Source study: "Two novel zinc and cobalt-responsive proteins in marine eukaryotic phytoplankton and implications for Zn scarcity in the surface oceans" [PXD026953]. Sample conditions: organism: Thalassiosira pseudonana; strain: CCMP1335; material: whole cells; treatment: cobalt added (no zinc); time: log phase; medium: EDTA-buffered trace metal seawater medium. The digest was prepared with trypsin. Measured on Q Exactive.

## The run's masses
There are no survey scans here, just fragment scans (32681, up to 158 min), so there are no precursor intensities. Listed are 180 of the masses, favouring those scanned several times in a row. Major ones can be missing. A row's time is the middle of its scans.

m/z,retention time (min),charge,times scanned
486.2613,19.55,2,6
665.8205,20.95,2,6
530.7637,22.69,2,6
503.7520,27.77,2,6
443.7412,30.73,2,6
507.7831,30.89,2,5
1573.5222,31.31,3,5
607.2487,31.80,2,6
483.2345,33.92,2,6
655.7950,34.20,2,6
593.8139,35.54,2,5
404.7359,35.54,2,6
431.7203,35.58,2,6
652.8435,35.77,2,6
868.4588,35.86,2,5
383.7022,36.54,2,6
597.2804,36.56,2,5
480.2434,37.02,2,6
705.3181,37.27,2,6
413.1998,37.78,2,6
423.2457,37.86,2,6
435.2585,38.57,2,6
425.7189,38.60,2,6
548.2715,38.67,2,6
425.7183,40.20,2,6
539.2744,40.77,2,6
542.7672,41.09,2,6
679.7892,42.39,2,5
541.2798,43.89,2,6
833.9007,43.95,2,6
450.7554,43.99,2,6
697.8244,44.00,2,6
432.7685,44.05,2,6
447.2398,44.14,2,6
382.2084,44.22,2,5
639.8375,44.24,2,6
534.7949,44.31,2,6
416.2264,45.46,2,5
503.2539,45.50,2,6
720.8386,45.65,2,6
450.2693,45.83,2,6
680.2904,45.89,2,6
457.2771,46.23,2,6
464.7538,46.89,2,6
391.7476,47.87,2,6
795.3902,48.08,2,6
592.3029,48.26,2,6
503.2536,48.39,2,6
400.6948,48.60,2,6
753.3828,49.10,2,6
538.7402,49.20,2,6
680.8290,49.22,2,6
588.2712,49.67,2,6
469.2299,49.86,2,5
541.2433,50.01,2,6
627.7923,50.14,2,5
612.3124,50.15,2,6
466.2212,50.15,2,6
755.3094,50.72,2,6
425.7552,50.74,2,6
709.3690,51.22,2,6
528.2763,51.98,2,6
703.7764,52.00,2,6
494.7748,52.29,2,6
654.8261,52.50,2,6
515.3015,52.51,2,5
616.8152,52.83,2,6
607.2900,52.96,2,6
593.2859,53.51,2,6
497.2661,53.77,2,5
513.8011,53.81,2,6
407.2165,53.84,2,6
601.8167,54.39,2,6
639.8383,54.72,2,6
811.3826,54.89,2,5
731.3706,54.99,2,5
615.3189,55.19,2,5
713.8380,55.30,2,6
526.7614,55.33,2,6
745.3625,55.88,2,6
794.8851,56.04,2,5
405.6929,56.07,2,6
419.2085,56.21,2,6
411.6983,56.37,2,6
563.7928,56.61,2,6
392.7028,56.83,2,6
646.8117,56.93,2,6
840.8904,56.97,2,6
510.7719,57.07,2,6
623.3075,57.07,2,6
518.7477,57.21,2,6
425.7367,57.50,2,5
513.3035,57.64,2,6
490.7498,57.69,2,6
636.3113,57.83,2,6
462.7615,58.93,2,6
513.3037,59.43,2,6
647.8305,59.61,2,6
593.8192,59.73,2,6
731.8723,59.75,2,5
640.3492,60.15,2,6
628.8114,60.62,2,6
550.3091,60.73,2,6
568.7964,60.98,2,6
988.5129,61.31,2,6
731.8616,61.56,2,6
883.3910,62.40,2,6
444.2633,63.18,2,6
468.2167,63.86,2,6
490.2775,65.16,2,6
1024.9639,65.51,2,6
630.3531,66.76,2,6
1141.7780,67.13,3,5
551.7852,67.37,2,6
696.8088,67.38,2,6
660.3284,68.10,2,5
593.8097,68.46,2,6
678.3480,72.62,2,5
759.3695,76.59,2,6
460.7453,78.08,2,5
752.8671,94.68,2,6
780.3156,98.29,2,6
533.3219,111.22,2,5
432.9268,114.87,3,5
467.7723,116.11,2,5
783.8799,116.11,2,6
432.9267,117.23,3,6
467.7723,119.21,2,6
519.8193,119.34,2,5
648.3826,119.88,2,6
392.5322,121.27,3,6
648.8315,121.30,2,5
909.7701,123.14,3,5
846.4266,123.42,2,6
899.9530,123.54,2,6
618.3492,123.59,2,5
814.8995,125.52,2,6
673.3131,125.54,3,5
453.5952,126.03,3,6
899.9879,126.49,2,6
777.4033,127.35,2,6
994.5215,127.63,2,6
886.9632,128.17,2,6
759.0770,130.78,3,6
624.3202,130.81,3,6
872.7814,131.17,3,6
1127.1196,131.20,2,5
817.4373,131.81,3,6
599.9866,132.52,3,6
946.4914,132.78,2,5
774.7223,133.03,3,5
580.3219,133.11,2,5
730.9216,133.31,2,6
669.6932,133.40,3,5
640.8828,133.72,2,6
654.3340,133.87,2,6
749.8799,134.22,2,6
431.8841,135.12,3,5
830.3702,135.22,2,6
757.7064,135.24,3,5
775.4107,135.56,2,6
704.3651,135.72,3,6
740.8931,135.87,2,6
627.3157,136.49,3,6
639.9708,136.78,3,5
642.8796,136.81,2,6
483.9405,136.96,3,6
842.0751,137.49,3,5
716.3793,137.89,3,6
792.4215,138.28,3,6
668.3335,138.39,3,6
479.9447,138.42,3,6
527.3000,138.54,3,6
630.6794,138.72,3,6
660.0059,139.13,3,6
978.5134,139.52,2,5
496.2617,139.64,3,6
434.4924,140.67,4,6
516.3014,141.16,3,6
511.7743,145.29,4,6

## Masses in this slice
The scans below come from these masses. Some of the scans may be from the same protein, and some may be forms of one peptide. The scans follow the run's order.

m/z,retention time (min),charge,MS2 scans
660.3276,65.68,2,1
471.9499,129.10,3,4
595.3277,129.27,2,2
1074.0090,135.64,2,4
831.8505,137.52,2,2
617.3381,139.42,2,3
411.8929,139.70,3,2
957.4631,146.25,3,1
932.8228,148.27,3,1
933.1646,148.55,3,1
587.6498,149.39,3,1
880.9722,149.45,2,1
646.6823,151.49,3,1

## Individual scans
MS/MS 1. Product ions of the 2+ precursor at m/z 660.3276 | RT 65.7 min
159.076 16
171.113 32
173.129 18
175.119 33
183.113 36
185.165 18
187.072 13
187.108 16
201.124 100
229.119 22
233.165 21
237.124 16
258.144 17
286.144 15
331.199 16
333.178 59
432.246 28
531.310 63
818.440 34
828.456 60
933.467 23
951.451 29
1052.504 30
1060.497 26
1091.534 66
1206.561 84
Possible peptides:
1. IDGTDTWVVGEK (prob. 99%)
Protein: Ketol-acid reductoisomerase, chloroplastic (THAPSDRAFT_23228, B8C486, Thalassiosira pseudonana)
Fragment ions: y3 333.178; y4 432.246; y5 531.310; y7 818.440; y8 933.467; y10 1091.534; y11 1206.561; b2 229.119; b3 286.144; a2 201.124; a3 258.144; internal GT 159.076; internal GE 187.072

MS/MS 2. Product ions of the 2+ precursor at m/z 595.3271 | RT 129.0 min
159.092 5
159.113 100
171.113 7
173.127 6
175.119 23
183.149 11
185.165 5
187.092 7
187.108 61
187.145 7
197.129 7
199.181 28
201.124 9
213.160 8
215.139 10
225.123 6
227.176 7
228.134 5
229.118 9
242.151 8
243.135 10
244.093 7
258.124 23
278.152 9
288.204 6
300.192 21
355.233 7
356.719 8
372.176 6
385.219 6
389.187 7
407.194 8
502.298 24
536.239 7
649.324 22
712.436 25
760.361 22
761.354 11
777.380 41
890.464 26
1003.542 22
Possible peptides:
1. SVLIQLEEMK (prob. 99%)
Protein: Small ribosomal subunit protein eS19 (RS19, B8C3T8, Thalassiosira pseudonana)
Fragment ions: y2 278.152; y3 407.194; y4 536.239; y5 649.324; y6 777.380; y6++ 389.187; y7 890.464; y8 1003.542; b2 187.108; b3 300.192; y6-NH3 760.361; a2 159.113; internal VL-CO 185.165; internal LI-CO 199.181; internal VL 213.160; internal LE-CO 215.139; internal LE-H2O 225.123; internal LI 227.176; internal IQ 242.151; internal LE 243.135; internal LIQ 355.233; internal LEE 372.176

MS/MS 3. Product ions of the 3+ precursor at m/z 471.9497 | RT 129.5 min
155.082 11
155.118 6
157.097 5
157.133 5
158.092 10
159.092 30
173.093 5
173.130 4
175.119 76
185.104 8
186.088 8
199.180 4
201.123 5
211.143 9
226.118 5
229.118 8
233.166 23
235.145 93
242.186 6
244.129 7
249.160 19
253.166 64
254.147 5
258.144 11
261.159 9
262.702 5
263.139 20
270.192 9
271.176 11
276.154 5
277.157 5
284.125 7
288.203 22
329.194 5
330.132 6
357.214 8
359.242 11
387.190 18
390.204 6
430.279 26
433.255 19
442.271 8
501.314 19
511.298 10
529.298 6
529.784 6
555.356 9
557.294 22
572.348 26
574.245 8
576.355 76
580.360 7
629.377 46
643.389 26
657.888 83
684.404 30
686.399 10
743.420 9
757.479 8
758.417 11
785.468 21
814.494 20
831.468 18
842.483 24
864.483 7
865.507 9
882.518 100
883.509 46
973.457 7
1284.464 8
Possible peptides:
1. VYLRPGVGVGQLR (prob. 99%)
Protein: Small ribosomal subunit protein eS19 (RS19, B8C3T8, Thalassiosira pseudonana)
Fragment ions: y1 175.119; y2 288.203; y5 572.348; y9 882.518; y11++ 576.355; y12++ 657.888; b2 263.139; b5 629.377; b6 686.399; b7 785.468; b8 842.483; y1-NH3 158.092; y2-H2O 270.192; y2-NH3 271.176; y10-NH3++ 511.298; a2 235.145; a8 814.494; internal PG 155.082; internal GV 157.097; internal GQ 186.088; internal YL-CO 249.160; internal YL 277.157; internal YLR 433.255

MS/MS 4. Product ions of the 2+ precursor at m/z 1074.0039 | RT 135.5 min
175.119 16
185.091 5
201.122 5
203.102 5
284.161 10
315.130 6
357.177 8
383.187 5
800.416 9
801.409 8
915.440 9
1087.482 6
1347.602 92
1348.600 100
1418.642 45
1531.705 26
Possible peptides:
1. TTVANELAPYGDDWYYIR (prob. 90%)
Protein: Small ribosomal subunit protein eS19 (RS19, B8C3T8, Thalassiosira pseudonana)
Fragment ions: y1 175.119; y6 915.440; y8 1087.482; y11 1418.642; y12 1531.705; b2 203.102; b8 800.416; b13 1347.602; b2-H2O 185.091; b3-H2O 284.161; internal TV 201.122; internal ANE 315.130; internal NEL 357.177; b13 M+1 1348.600

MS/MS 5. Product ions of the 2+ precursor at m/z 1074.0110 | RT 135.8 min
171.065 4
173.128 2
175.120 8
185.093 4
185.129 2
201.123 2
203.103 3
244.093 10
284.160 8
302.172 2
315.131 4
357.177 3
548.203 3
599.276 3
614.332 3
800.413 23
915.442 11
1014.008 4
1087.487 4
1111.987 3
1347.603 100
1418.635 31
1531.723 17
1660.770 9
Same precursor as scan 4 and at about the same time. Shared peaks include that scan's b2, b8, b13, y1, y6, y8, y11 and y12.
Possible peptides:
1. TTVANELAPYGDDWYYIR (prob. 99%)
Protein: Small ribosomal subunit protein eS19 (RS19, B8C3T8, Thalassiosira pseudonana)
Fragment ions: y1 175.120; y4 614.332; y6 915.442; y8 1087.487; y11 1418.635; y12 1531.723; y13 1660.770; b2 203.103; b3 302.172; b8 800.413; b13 1347.603; b2-H2O 185.093; b3-H2O 284.160; internal TV-CO 173.128; internal LA 185.129; internal TV 201.123; internal NE 244.093; internal ANE 315.131; internal NEL 357.177; internal PYGDD 548.203

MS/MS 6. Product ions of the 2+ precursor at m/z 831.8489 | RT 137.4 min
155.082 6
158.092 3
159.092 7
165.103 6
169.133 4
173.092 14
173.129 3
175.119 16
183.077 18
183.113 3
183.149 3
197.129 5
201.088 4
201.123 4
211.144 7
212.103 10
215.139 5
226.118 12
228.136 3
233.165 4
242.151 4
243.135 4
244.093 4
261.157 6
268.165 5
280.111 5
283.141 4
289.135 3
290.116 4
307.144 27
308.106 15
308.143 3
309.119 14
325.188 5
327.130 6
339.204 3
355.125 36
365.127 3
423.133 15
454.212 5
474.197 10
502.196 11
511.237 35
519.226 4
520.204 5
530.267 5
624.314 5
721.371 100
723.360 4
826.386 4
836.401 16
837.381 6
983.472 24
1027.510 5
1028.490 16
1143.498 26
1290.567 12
Possible peptides:
1. EAGDFC[Carbamidomethyl]FDPLGFC[Carbamidomethyl]K (prob. 99%)
Protein: Fucoxanthin chlorophyll a/c light-harvesting protein (Lhcr11, B8BU33, Thalassiosira pseudonana)
Fragment ions: y2 307.144; y3 454.212; y4 511.237; y5 624.314; y6 721.371; y7 836.401; y8 983.472; y9 1143.498; y10 1290.567; b2 201.088; b5 520.204; y2-H2O 289.135; y2-NH3 290.116; b2-H2O 183.077; b4-H2O 355.125; b5-H2O 502.196; a2 173.092; internal PL-CO 183.149; internal PL 211.144; internal AGD 244.093; internal PLG 268.165; internal FC[Carbamidomethyl]-CO 280.111; internal FC[Carbamidomethyl] 308.106; internal GFC[Carbamidomethyl] 365.127; internal DFC[Carbamidomethyl] 423.133

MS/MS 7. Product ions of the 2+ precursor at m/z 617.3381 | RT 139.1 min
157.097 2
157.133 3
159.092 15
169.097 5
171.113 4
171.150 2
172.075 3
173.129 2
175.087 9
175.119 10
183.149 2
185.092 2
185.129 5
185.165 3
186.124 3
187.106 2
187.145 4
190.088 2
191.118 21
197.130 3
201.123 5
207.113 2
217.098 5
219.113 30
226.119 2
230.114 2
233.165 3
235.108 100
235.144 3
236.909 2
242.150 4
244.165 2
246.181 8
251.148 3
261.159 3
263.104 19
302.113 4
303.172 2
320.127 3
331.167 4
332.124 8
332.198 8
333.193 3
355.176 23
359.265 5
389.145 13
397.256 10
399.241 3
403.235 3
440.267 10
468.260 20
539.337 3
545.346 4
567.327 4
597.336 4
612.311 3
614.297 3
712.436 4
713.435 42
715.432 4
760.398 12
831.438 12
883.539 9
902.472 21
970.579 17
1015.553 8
Possible peptides:
1. AFIAAYAEHLK (prob. 99%)
Protein: Small ribosomal subunit protein eS19 (RS19, B8C3T8, Thalassiosira pseudonana)
Fragment ions: y3 397.256; y5 597.336; y6 760.398; y7 831.438; y8 902.472; y9 1015.553; b2 219.113; b3 332.198; b4 403.235; a2 191.118

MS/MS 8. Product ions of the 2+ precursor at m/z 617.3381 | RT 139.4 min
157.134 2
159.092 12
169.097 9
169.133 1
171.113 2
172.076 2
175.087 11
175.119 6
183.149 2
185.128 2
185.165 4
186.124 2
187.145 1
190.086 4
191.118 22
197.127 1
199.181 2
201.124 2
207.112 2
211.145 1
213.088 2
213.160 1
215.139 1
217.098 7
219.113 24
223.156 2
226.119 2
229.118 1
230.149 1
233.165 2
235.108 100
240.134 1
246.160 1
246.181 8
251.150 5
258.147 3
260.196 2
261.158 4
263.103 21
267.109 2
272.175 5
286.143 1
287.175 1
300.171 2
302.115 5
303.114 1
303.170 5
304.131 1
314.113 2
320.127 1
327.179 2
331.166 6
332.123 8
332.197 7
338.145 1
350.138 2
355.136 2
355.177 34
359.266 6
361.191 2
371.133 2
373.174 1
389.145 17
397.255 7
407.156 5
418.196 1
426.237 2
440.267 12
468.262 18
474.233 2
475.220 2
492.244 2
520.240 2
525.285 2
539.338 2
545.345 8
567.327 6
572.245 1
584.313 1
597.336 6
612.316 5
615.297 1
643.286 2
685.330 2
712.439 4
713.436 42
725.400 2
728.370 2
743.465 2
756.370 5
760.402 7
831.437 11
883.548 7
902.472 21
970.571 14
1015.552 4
The same precursor as scan 7 and at about the same time. The peaks in common include scan 7's b2, b3, y3, y5, y6, y7, y8 and y9.
Possible peptides:
1. AFIAAYAEHLK (prob. 99%)
Protein: Small ribosomal subunit protein eS19 (RS19, B8C3T8, Thalassiosira pseudonana)
Fragment ions: y2 260.196; y3 397.255; y5 597.336; y6 760.402; y7 831.437; y8 902.472; y9 1015.552; b2 219.113; b3 332.197; a2 191.118

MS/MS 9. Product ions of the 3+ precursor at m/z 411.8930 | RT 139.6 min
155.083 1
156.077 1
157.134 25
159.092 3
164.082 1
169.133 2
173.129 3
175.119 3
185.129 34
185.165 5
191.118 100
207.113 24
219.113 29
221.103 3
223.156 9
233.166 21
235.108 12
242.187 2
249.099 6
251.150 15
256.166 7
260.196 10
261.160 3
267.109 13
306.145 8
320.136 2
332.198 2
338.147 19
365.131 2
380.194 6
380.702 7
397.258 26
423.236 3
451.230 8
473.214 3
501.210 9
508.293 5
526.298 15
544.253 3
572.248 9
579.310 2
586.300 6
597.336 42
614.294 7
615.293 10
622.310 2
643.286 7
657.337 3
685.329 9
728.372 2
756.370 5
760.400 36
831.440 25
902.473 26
The same neutral mass as scan 7, in a different charge state and at about the same time. Shared peaks include that scan's b2, b3, y3, y5, y6, y7 and y8.
Possible peptides:
1. AFIAAYAEHLK (prob. 99%)
Protein: Small ribosomal subunit protein eS19 (RS19, B8C3T8, Thalassiosira pseudonana)
Fragment ions: y2 260.196; y3 397.258; y4 526.298; y5 597.336; y6 760.400; y6++ 380.702; y7 831.440; y8 902.473; b2 219.113; b3 332.198; y2-H2O 242.187; y4-H2O 508.293; a2 191.118; internal IA-CO 157.134; internal IA 185.129; internal AY-CO 207.113; internal HL-CO 223.156; internal FI-CO 233.166; internal AY 235.108; internal EH-H2O 249.099; internal HL 251.150; internal IAA 256.166; internal FI 261.160; internal EH 267.109; internal AAY 306.145; internal AEH-H2O 320.136; internal AEH 338.147; internal EHL 380.194; internal AEHL 451.230; internal YAEH 501.210

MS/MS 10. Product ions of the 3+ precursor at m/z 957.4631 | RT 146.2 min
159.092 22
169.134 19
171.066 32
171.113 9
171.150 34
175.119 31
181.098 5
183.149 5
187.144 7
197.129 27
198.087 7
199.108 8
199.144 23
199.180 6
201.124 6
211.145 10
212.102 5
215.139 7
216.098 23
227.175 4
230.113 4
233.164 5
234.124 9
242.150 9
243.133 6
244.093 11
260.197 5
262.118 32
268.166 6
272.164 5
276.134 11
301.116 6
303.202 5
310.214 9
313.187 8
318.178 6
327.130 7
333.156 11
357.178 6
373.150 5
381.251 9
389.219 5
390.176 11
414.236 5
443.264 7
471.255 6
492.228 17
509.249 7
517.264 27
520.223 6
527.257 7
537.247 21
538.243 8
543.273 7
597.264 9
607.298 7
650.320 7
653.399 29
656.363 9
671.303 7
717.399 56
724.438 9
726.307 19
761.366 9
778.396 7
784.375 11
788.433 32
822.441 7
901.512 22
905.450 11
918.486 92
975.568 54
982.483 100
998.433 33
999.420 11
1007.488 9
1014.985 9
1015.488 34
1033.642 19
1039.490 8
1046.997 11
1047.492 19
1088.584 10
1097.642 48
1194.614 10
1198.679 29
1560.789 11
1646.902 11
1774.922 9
Possible peptides:
1. NFAGFIQPPSWEETNGLPTLYWM[Oxidation]R (prob. 90%)
Protein: Fucoxanthin chlorophyll a/c light-harvesting protein (Lhcr11, B8BU33, Thalassiosira pseudonana)
Fragment ions: y1 175.119; y4 671.303; y5 784.375; y7 982.483; y17++ 1046.997; b2 262.118; b3 333.156; b4 390.176; b5 537.247; b6 650.320; b7 778.396; y4-CH4SO 607.298; y7-CH4SO 918.486; y9-CH4SO 1088.584; b4-NH3 373.150; b5-NH3 520.223; b7-NH3 761.366; a2 234.124; a5 509.249; internal GLP 268.166; internal FAG 276.134; internal FIQ 389.219; internal PPSWE 597.264; internal PPSWEE 726.307; Imm-W 159.092; y17++ M+1 1047.492

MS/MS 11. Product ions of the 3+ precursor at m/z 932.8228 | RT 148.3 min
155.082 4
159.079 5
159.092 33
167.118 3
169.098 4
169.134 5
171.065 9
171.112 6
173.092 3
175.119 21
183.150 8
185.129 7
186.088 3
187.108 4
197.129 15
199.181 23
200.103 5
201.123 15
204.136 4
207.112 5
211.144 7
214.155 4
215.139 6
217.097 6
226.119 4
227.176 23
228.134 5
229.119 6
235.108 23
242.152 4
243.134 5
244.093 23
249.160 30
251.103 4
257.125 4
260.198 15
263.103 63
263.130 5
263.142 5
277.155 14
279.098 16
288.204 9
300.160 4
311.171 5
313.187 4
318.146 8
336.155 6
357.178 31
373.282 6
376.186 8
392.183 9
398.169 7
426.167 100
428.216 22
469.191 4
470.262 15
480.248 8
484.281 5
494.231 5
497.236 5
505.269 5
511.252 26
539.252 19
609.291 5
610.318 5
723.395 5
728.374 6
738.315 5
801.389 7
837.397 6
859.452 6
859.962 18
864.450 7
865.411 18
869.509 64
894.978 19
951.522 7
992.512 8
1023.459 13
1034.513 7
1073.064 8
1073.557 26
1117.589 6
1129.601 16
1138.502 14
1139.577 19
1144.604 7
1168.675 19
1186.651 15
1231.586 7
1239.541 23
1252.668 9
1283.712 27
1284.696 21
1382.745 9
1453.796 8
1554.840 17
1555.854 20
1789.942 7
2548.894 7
Possible peptides:
1. FDYILDQLAYTAVDNGKPVNADLIK (prob. 99%)
Protein: Ketol-acid reductoisomerase, chloroplastic (THAPSDRAFT_23228, B8C486, Thalassiosira pseudonana)
Fragment ions: y2 260.198; y3 373.282; y8 869.509; y11 1168.675; y12 1283.712; y13 1382.745; y14 1453.796; y15 1554.840; y16++ 859.452; y17++ 894.978; y18++ 951.522; y20++ 1073.064; y21++ 1129.601; b2 263.103; b3 426.167; b4 539.252; a2 235.108; a3 398.169; a4 511.252; internal PVN 311.171; internal QLA 313.187; internal AYT-H2O 318.146; internal AYT 336.155; internal LDQ 357.178; internal DYI 392.183; internal DQLA 428.216; internal ILDQ 470.262; internal PVNAD 497.236; internal DYIL 505.269; internal PVNADL 610.318; y15 M+1 1555.854

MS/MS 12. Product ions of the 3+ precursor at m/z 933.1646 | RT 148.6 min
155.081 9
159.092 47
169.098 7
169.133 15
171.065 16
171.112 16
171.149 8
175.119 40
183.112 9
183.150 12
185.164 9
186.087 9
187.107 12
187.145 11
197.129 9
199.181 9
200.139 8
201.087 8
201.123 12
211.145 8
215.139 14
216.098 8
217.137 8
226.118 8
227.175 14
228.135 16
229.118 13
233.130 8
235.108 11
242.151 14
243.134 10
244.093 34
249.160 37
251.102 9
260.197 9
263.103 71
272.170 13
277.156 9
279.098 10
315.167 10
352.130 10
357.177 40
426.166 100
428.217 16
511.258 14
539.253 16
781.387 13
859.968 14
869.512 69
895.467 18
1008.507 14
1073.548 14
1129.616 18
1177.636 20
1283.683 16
Possible peptides:
1. FDYILDQLAYTAVDNGKPVNADLIK as its M+1 isotope (prob. 55%)
2. FDYILDQLAYTAVDN[Deamidated]GKPVNADLIK (prob. 35%)
Either deamidation, or the instrument picked a heavier isotope.
Protein: Ketol-acid reductoisomerase, chloroplastic (THAPSDRAFT_23228, B8C486, Thalassiosira pseudonana)
Fragment ions, assuming the first: y2 260.197; y3++ 187.145; y8 869.512; y12 1283.683; y21++ 1129.616; b2 263.103; b3 426.166; b4 539.253; b8 1008.507; y22-NH3++ 1177.636; a2 235.108; a4 511.258; internal LDQ 357.177; internal DQLA 428.217

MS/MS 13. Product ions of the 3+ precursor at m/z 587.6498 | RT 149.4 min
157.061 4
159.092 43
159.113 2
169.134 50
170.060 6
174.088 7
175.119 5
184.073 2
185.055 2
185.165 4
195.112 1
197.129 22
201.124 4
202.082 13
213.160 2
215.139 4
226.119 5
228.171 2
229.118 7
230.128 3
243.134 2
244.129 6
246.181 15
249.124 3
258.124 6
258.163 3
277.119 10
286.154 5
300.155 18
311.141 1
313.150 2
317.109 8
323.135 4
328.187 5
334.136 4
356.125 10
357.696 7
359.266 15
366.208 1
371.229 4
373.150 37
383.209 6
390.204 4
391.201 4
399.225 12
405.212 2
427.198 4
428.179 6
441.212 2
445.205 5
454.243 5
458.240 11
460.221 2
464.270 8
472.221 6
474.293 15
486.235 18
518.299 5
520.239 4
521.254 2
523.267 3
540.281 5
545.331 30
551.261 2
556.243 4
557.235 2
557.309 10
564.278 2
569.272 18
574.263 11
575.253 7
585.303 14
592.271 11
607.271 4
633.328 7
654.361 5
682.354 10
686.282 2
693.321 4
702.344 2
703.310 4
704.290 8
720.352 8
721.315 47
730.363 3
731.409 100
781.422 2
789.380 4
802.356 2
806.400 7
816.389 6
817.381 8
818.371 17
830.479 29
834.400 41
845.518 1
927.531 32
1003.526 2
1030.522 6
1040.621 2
Possible peptides:
1. NSDKFELPVWADLVK (prob. 90%)
Protein: Small ribosomal subunit protein eS19 (RS19, B8C3T8, Thalassiosira pseudonana)
Fragment ions: y2 246.181; y3 359.266; y4 474.293; y5 545.331; y6 731.409; y6++ 366.208; y7 830.479; y8 927.531; y8++ 464.270; y9 1040.621; b2 202.082; b3 317.109; b4 445.205; b5 592.271; b6 721.315; b7 834.400; b9 1030.522; y2-H2O 228.171; y6-NH3++ 357.696; b2-H2O 184.073; b2-NH3 185.055; b4-H2O 427.198; b4-NH3 428.179; b5-H2O 574.263; b5-NH3 575.253; b6-H2O 703.310; b6-NH3 704.290; b7-H2O 816.389; b7-NH3 817.381; b12-NH3++ 693.321; a2 174.088; a5 564.278; a7 806.400; internal PV-CO 169.134; internal LV-CO 185.165; internal PV 197.129; internal DL-CO 201.124; internal LV 213.160; internal EL-CO 215.139; internal DL 229.118; internal WA-CO 230.128; internal EL 243.134; internal DK 244.129; internal FE-CO 249.124; internal WA 258.124; internal VW-CO 258.163; internal FE 277.119; internal VW 286.154; internal ADL 300.155; internal DLV 328.187; internal WAD 373.150; internal PVW 383.209; internal FEL 390.204; internal DKF 391.201; internal ADLV 399.225; internal KFE 405.212; internal PVWA 454.243; internal VWAD 472.221; internal WADL 486.235; internal KFEL 518.299; internal DKFE 520.239; internal PVWAD 569.272; internal PVWADL 682.354; Imm-W 159.092

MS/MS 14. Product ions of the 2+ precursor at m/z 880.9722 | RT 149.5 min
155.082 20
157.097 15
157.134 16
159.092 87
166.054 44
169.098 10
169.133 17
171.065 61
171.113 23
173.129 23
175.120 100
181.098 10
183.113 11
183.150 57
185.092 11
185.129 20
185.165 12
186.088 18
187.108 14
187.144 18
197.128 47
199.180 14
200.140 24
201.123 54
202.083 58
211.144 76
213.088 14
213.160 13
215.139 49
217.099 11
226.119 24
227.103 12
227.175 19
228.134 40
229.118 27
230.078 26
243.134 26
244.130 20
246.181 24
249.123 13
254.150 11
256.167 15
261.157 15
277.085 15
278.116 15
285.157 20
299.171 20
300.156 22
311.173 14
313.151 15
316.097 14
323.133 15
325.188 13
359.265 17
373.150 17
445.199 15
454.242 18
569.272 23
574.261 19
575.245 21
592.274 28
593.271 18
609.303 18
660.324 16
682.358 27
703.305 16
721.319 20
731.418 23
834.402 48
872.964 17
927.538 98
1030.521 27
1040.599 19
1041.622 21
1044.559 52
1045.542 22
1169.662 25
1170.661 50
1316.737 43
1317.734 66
Same neutral mass as scan 13, in a different charge state and at about the same time. Shared peaks include scan 13's b6, b7, b9, y2, y3, y6, y8 and y9.
Possible peptides:
1. NSDKFELPVWADLVK (prob. 90%)
Protein: Small ribosomal subunit protein eS19 (RS19, B8C3T8, Thalassiosira pseudonana)
Fragment ions: y2 246.181; y3 359.265; y6 731.418; y8 927.538; y9 1040.599; y10 1169.662; y11 1316.737; b2 202.083; b4 445.199; b5 592.274; b6 721.319; b7 834.402; b9 1030.521; b5-H2O 574.261; b5-NH3 575.245; b6-H2O 703.305; internal ADL 300.156; internal WAD 373.150; internal PVWAD 569.272; internal PVWADL 682.358; Imm-W 159.092; y11 M+1 1317.734

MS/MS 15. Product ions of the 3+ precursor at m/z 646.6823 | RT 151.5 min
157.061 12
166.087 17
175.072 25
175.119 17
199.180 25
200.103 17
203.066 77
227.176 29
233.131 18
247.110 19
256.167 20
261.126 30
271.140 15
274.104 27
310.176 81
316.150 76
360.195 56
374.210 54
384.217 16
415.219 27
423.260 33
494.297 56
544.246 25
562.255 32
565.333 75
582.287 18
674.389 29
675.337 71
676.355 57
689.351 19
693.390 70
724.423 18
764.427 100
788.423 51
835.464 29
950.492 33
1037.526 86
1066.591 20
Possible peptides:
1. SDLVM[Oxidation]LLISDAAQAALYK (prob. 99%)
Protein: Ketol-acid reductoisomerase, chloroplastic (THAPSDRAFT_23228, B8C486, Thalassiosira pseudonana)
Fragment ions: y2 310.176; y3 423.260; y4 494.297; y5 565.333; y6 693.390; y7 764.427; y8 835.464; y9 950.492; y10 1037.526; b2 203.066; b3 316.150; b4 415.219; b5 562.255; b6 675.337; b7 788.423; b5-H2O 544.246; b7-CH4SO 724.423; a2 175.072; internal LL-CO 199.180; internal AQ 200.103; internal LL 227.176; internal M[Oxidation]L-CO 233.131; internal VM[Oxidation] 247.110; internal AAL 256.167; internal M[Oxidation]L 261.126; internal AAQ 271.140; internal SDA 274.104; internal LVM[Oxidation] 360.195; internal M[Oxidation]LL 374.210

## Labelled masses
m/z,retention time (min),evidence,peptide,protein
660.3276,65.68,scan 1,IDGTDTWVVGEK,"Ketol-acid reductoisomerase, chloroplastic (B8C486)"
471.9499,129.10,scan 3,VYLRPGVGVGQLR,RS19
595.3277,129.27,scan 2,SVLIQLEEMK,RS19
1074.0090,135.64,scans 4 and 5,TTVANELAPYGDDWYYIR,RS19
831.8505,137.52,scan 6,EAGDFC[Carbamidomethyl]FDPLGFC[Carbamidomethyl]K,Lhcr11
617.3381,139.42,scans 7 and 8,AFIAAYAEHLK,RS19
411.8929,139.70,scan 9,AFIAAYAEHLK,RS19
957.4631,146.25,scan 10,NFAGFIQPPSWEETNGLPTLYWM[Oxidation]R,Lhcr11
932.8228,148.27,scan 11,FDYILDQLAYTAVDNGKPVNADLIK,"Ketol-acid reductoisomerase, chloroplastic (B8C486)"
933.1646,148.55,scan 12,FDYILDQLAYTAVDNGKPVNADLIK as its M+1 isotope (uncertain),"Ketol-acid reductoisomerase, chloroplastic (B8C486)"
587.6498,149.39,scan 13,NSDKFELPVWADLVK,RS19
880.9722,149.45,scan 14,NSDKFELPVWADLVK,RS19
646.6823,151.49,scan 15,SDLVM[Oxidation]LLISDAAQAALYK,"Ketol-acid reductoisomerase, chloroplastic (B8C486)"

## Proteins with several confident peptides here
- Scans 1, 11, 12 and 15: 3 peptides of Ketol-acid reductoisomerase, chloroplastic (THAPSDRAFT_23228, B8C486, Thalassiosira pseudonana). These scans cover residues 143-160, 380-391 and 475-499 of its 536 residues.
- Scans 2, 3, 4, 5, 7, 8, 9, 13 and 14: 5 peptides of Small ribosomal subunit protein eS19 (RS19, B8C3T8, Thalassiosira pseudonana). These scans cover residues 17-60, 68-80 and 106-115 of its 148 residues.
- Scans 6 and 10: 2 peptides of Fucoxanthin chlorophyll a/c light-harvesting protein (Lhcr11, B8BU33, Thalassiosira pseudonana). These scans cover residues 82-105 and 186-199 of its 252 residues.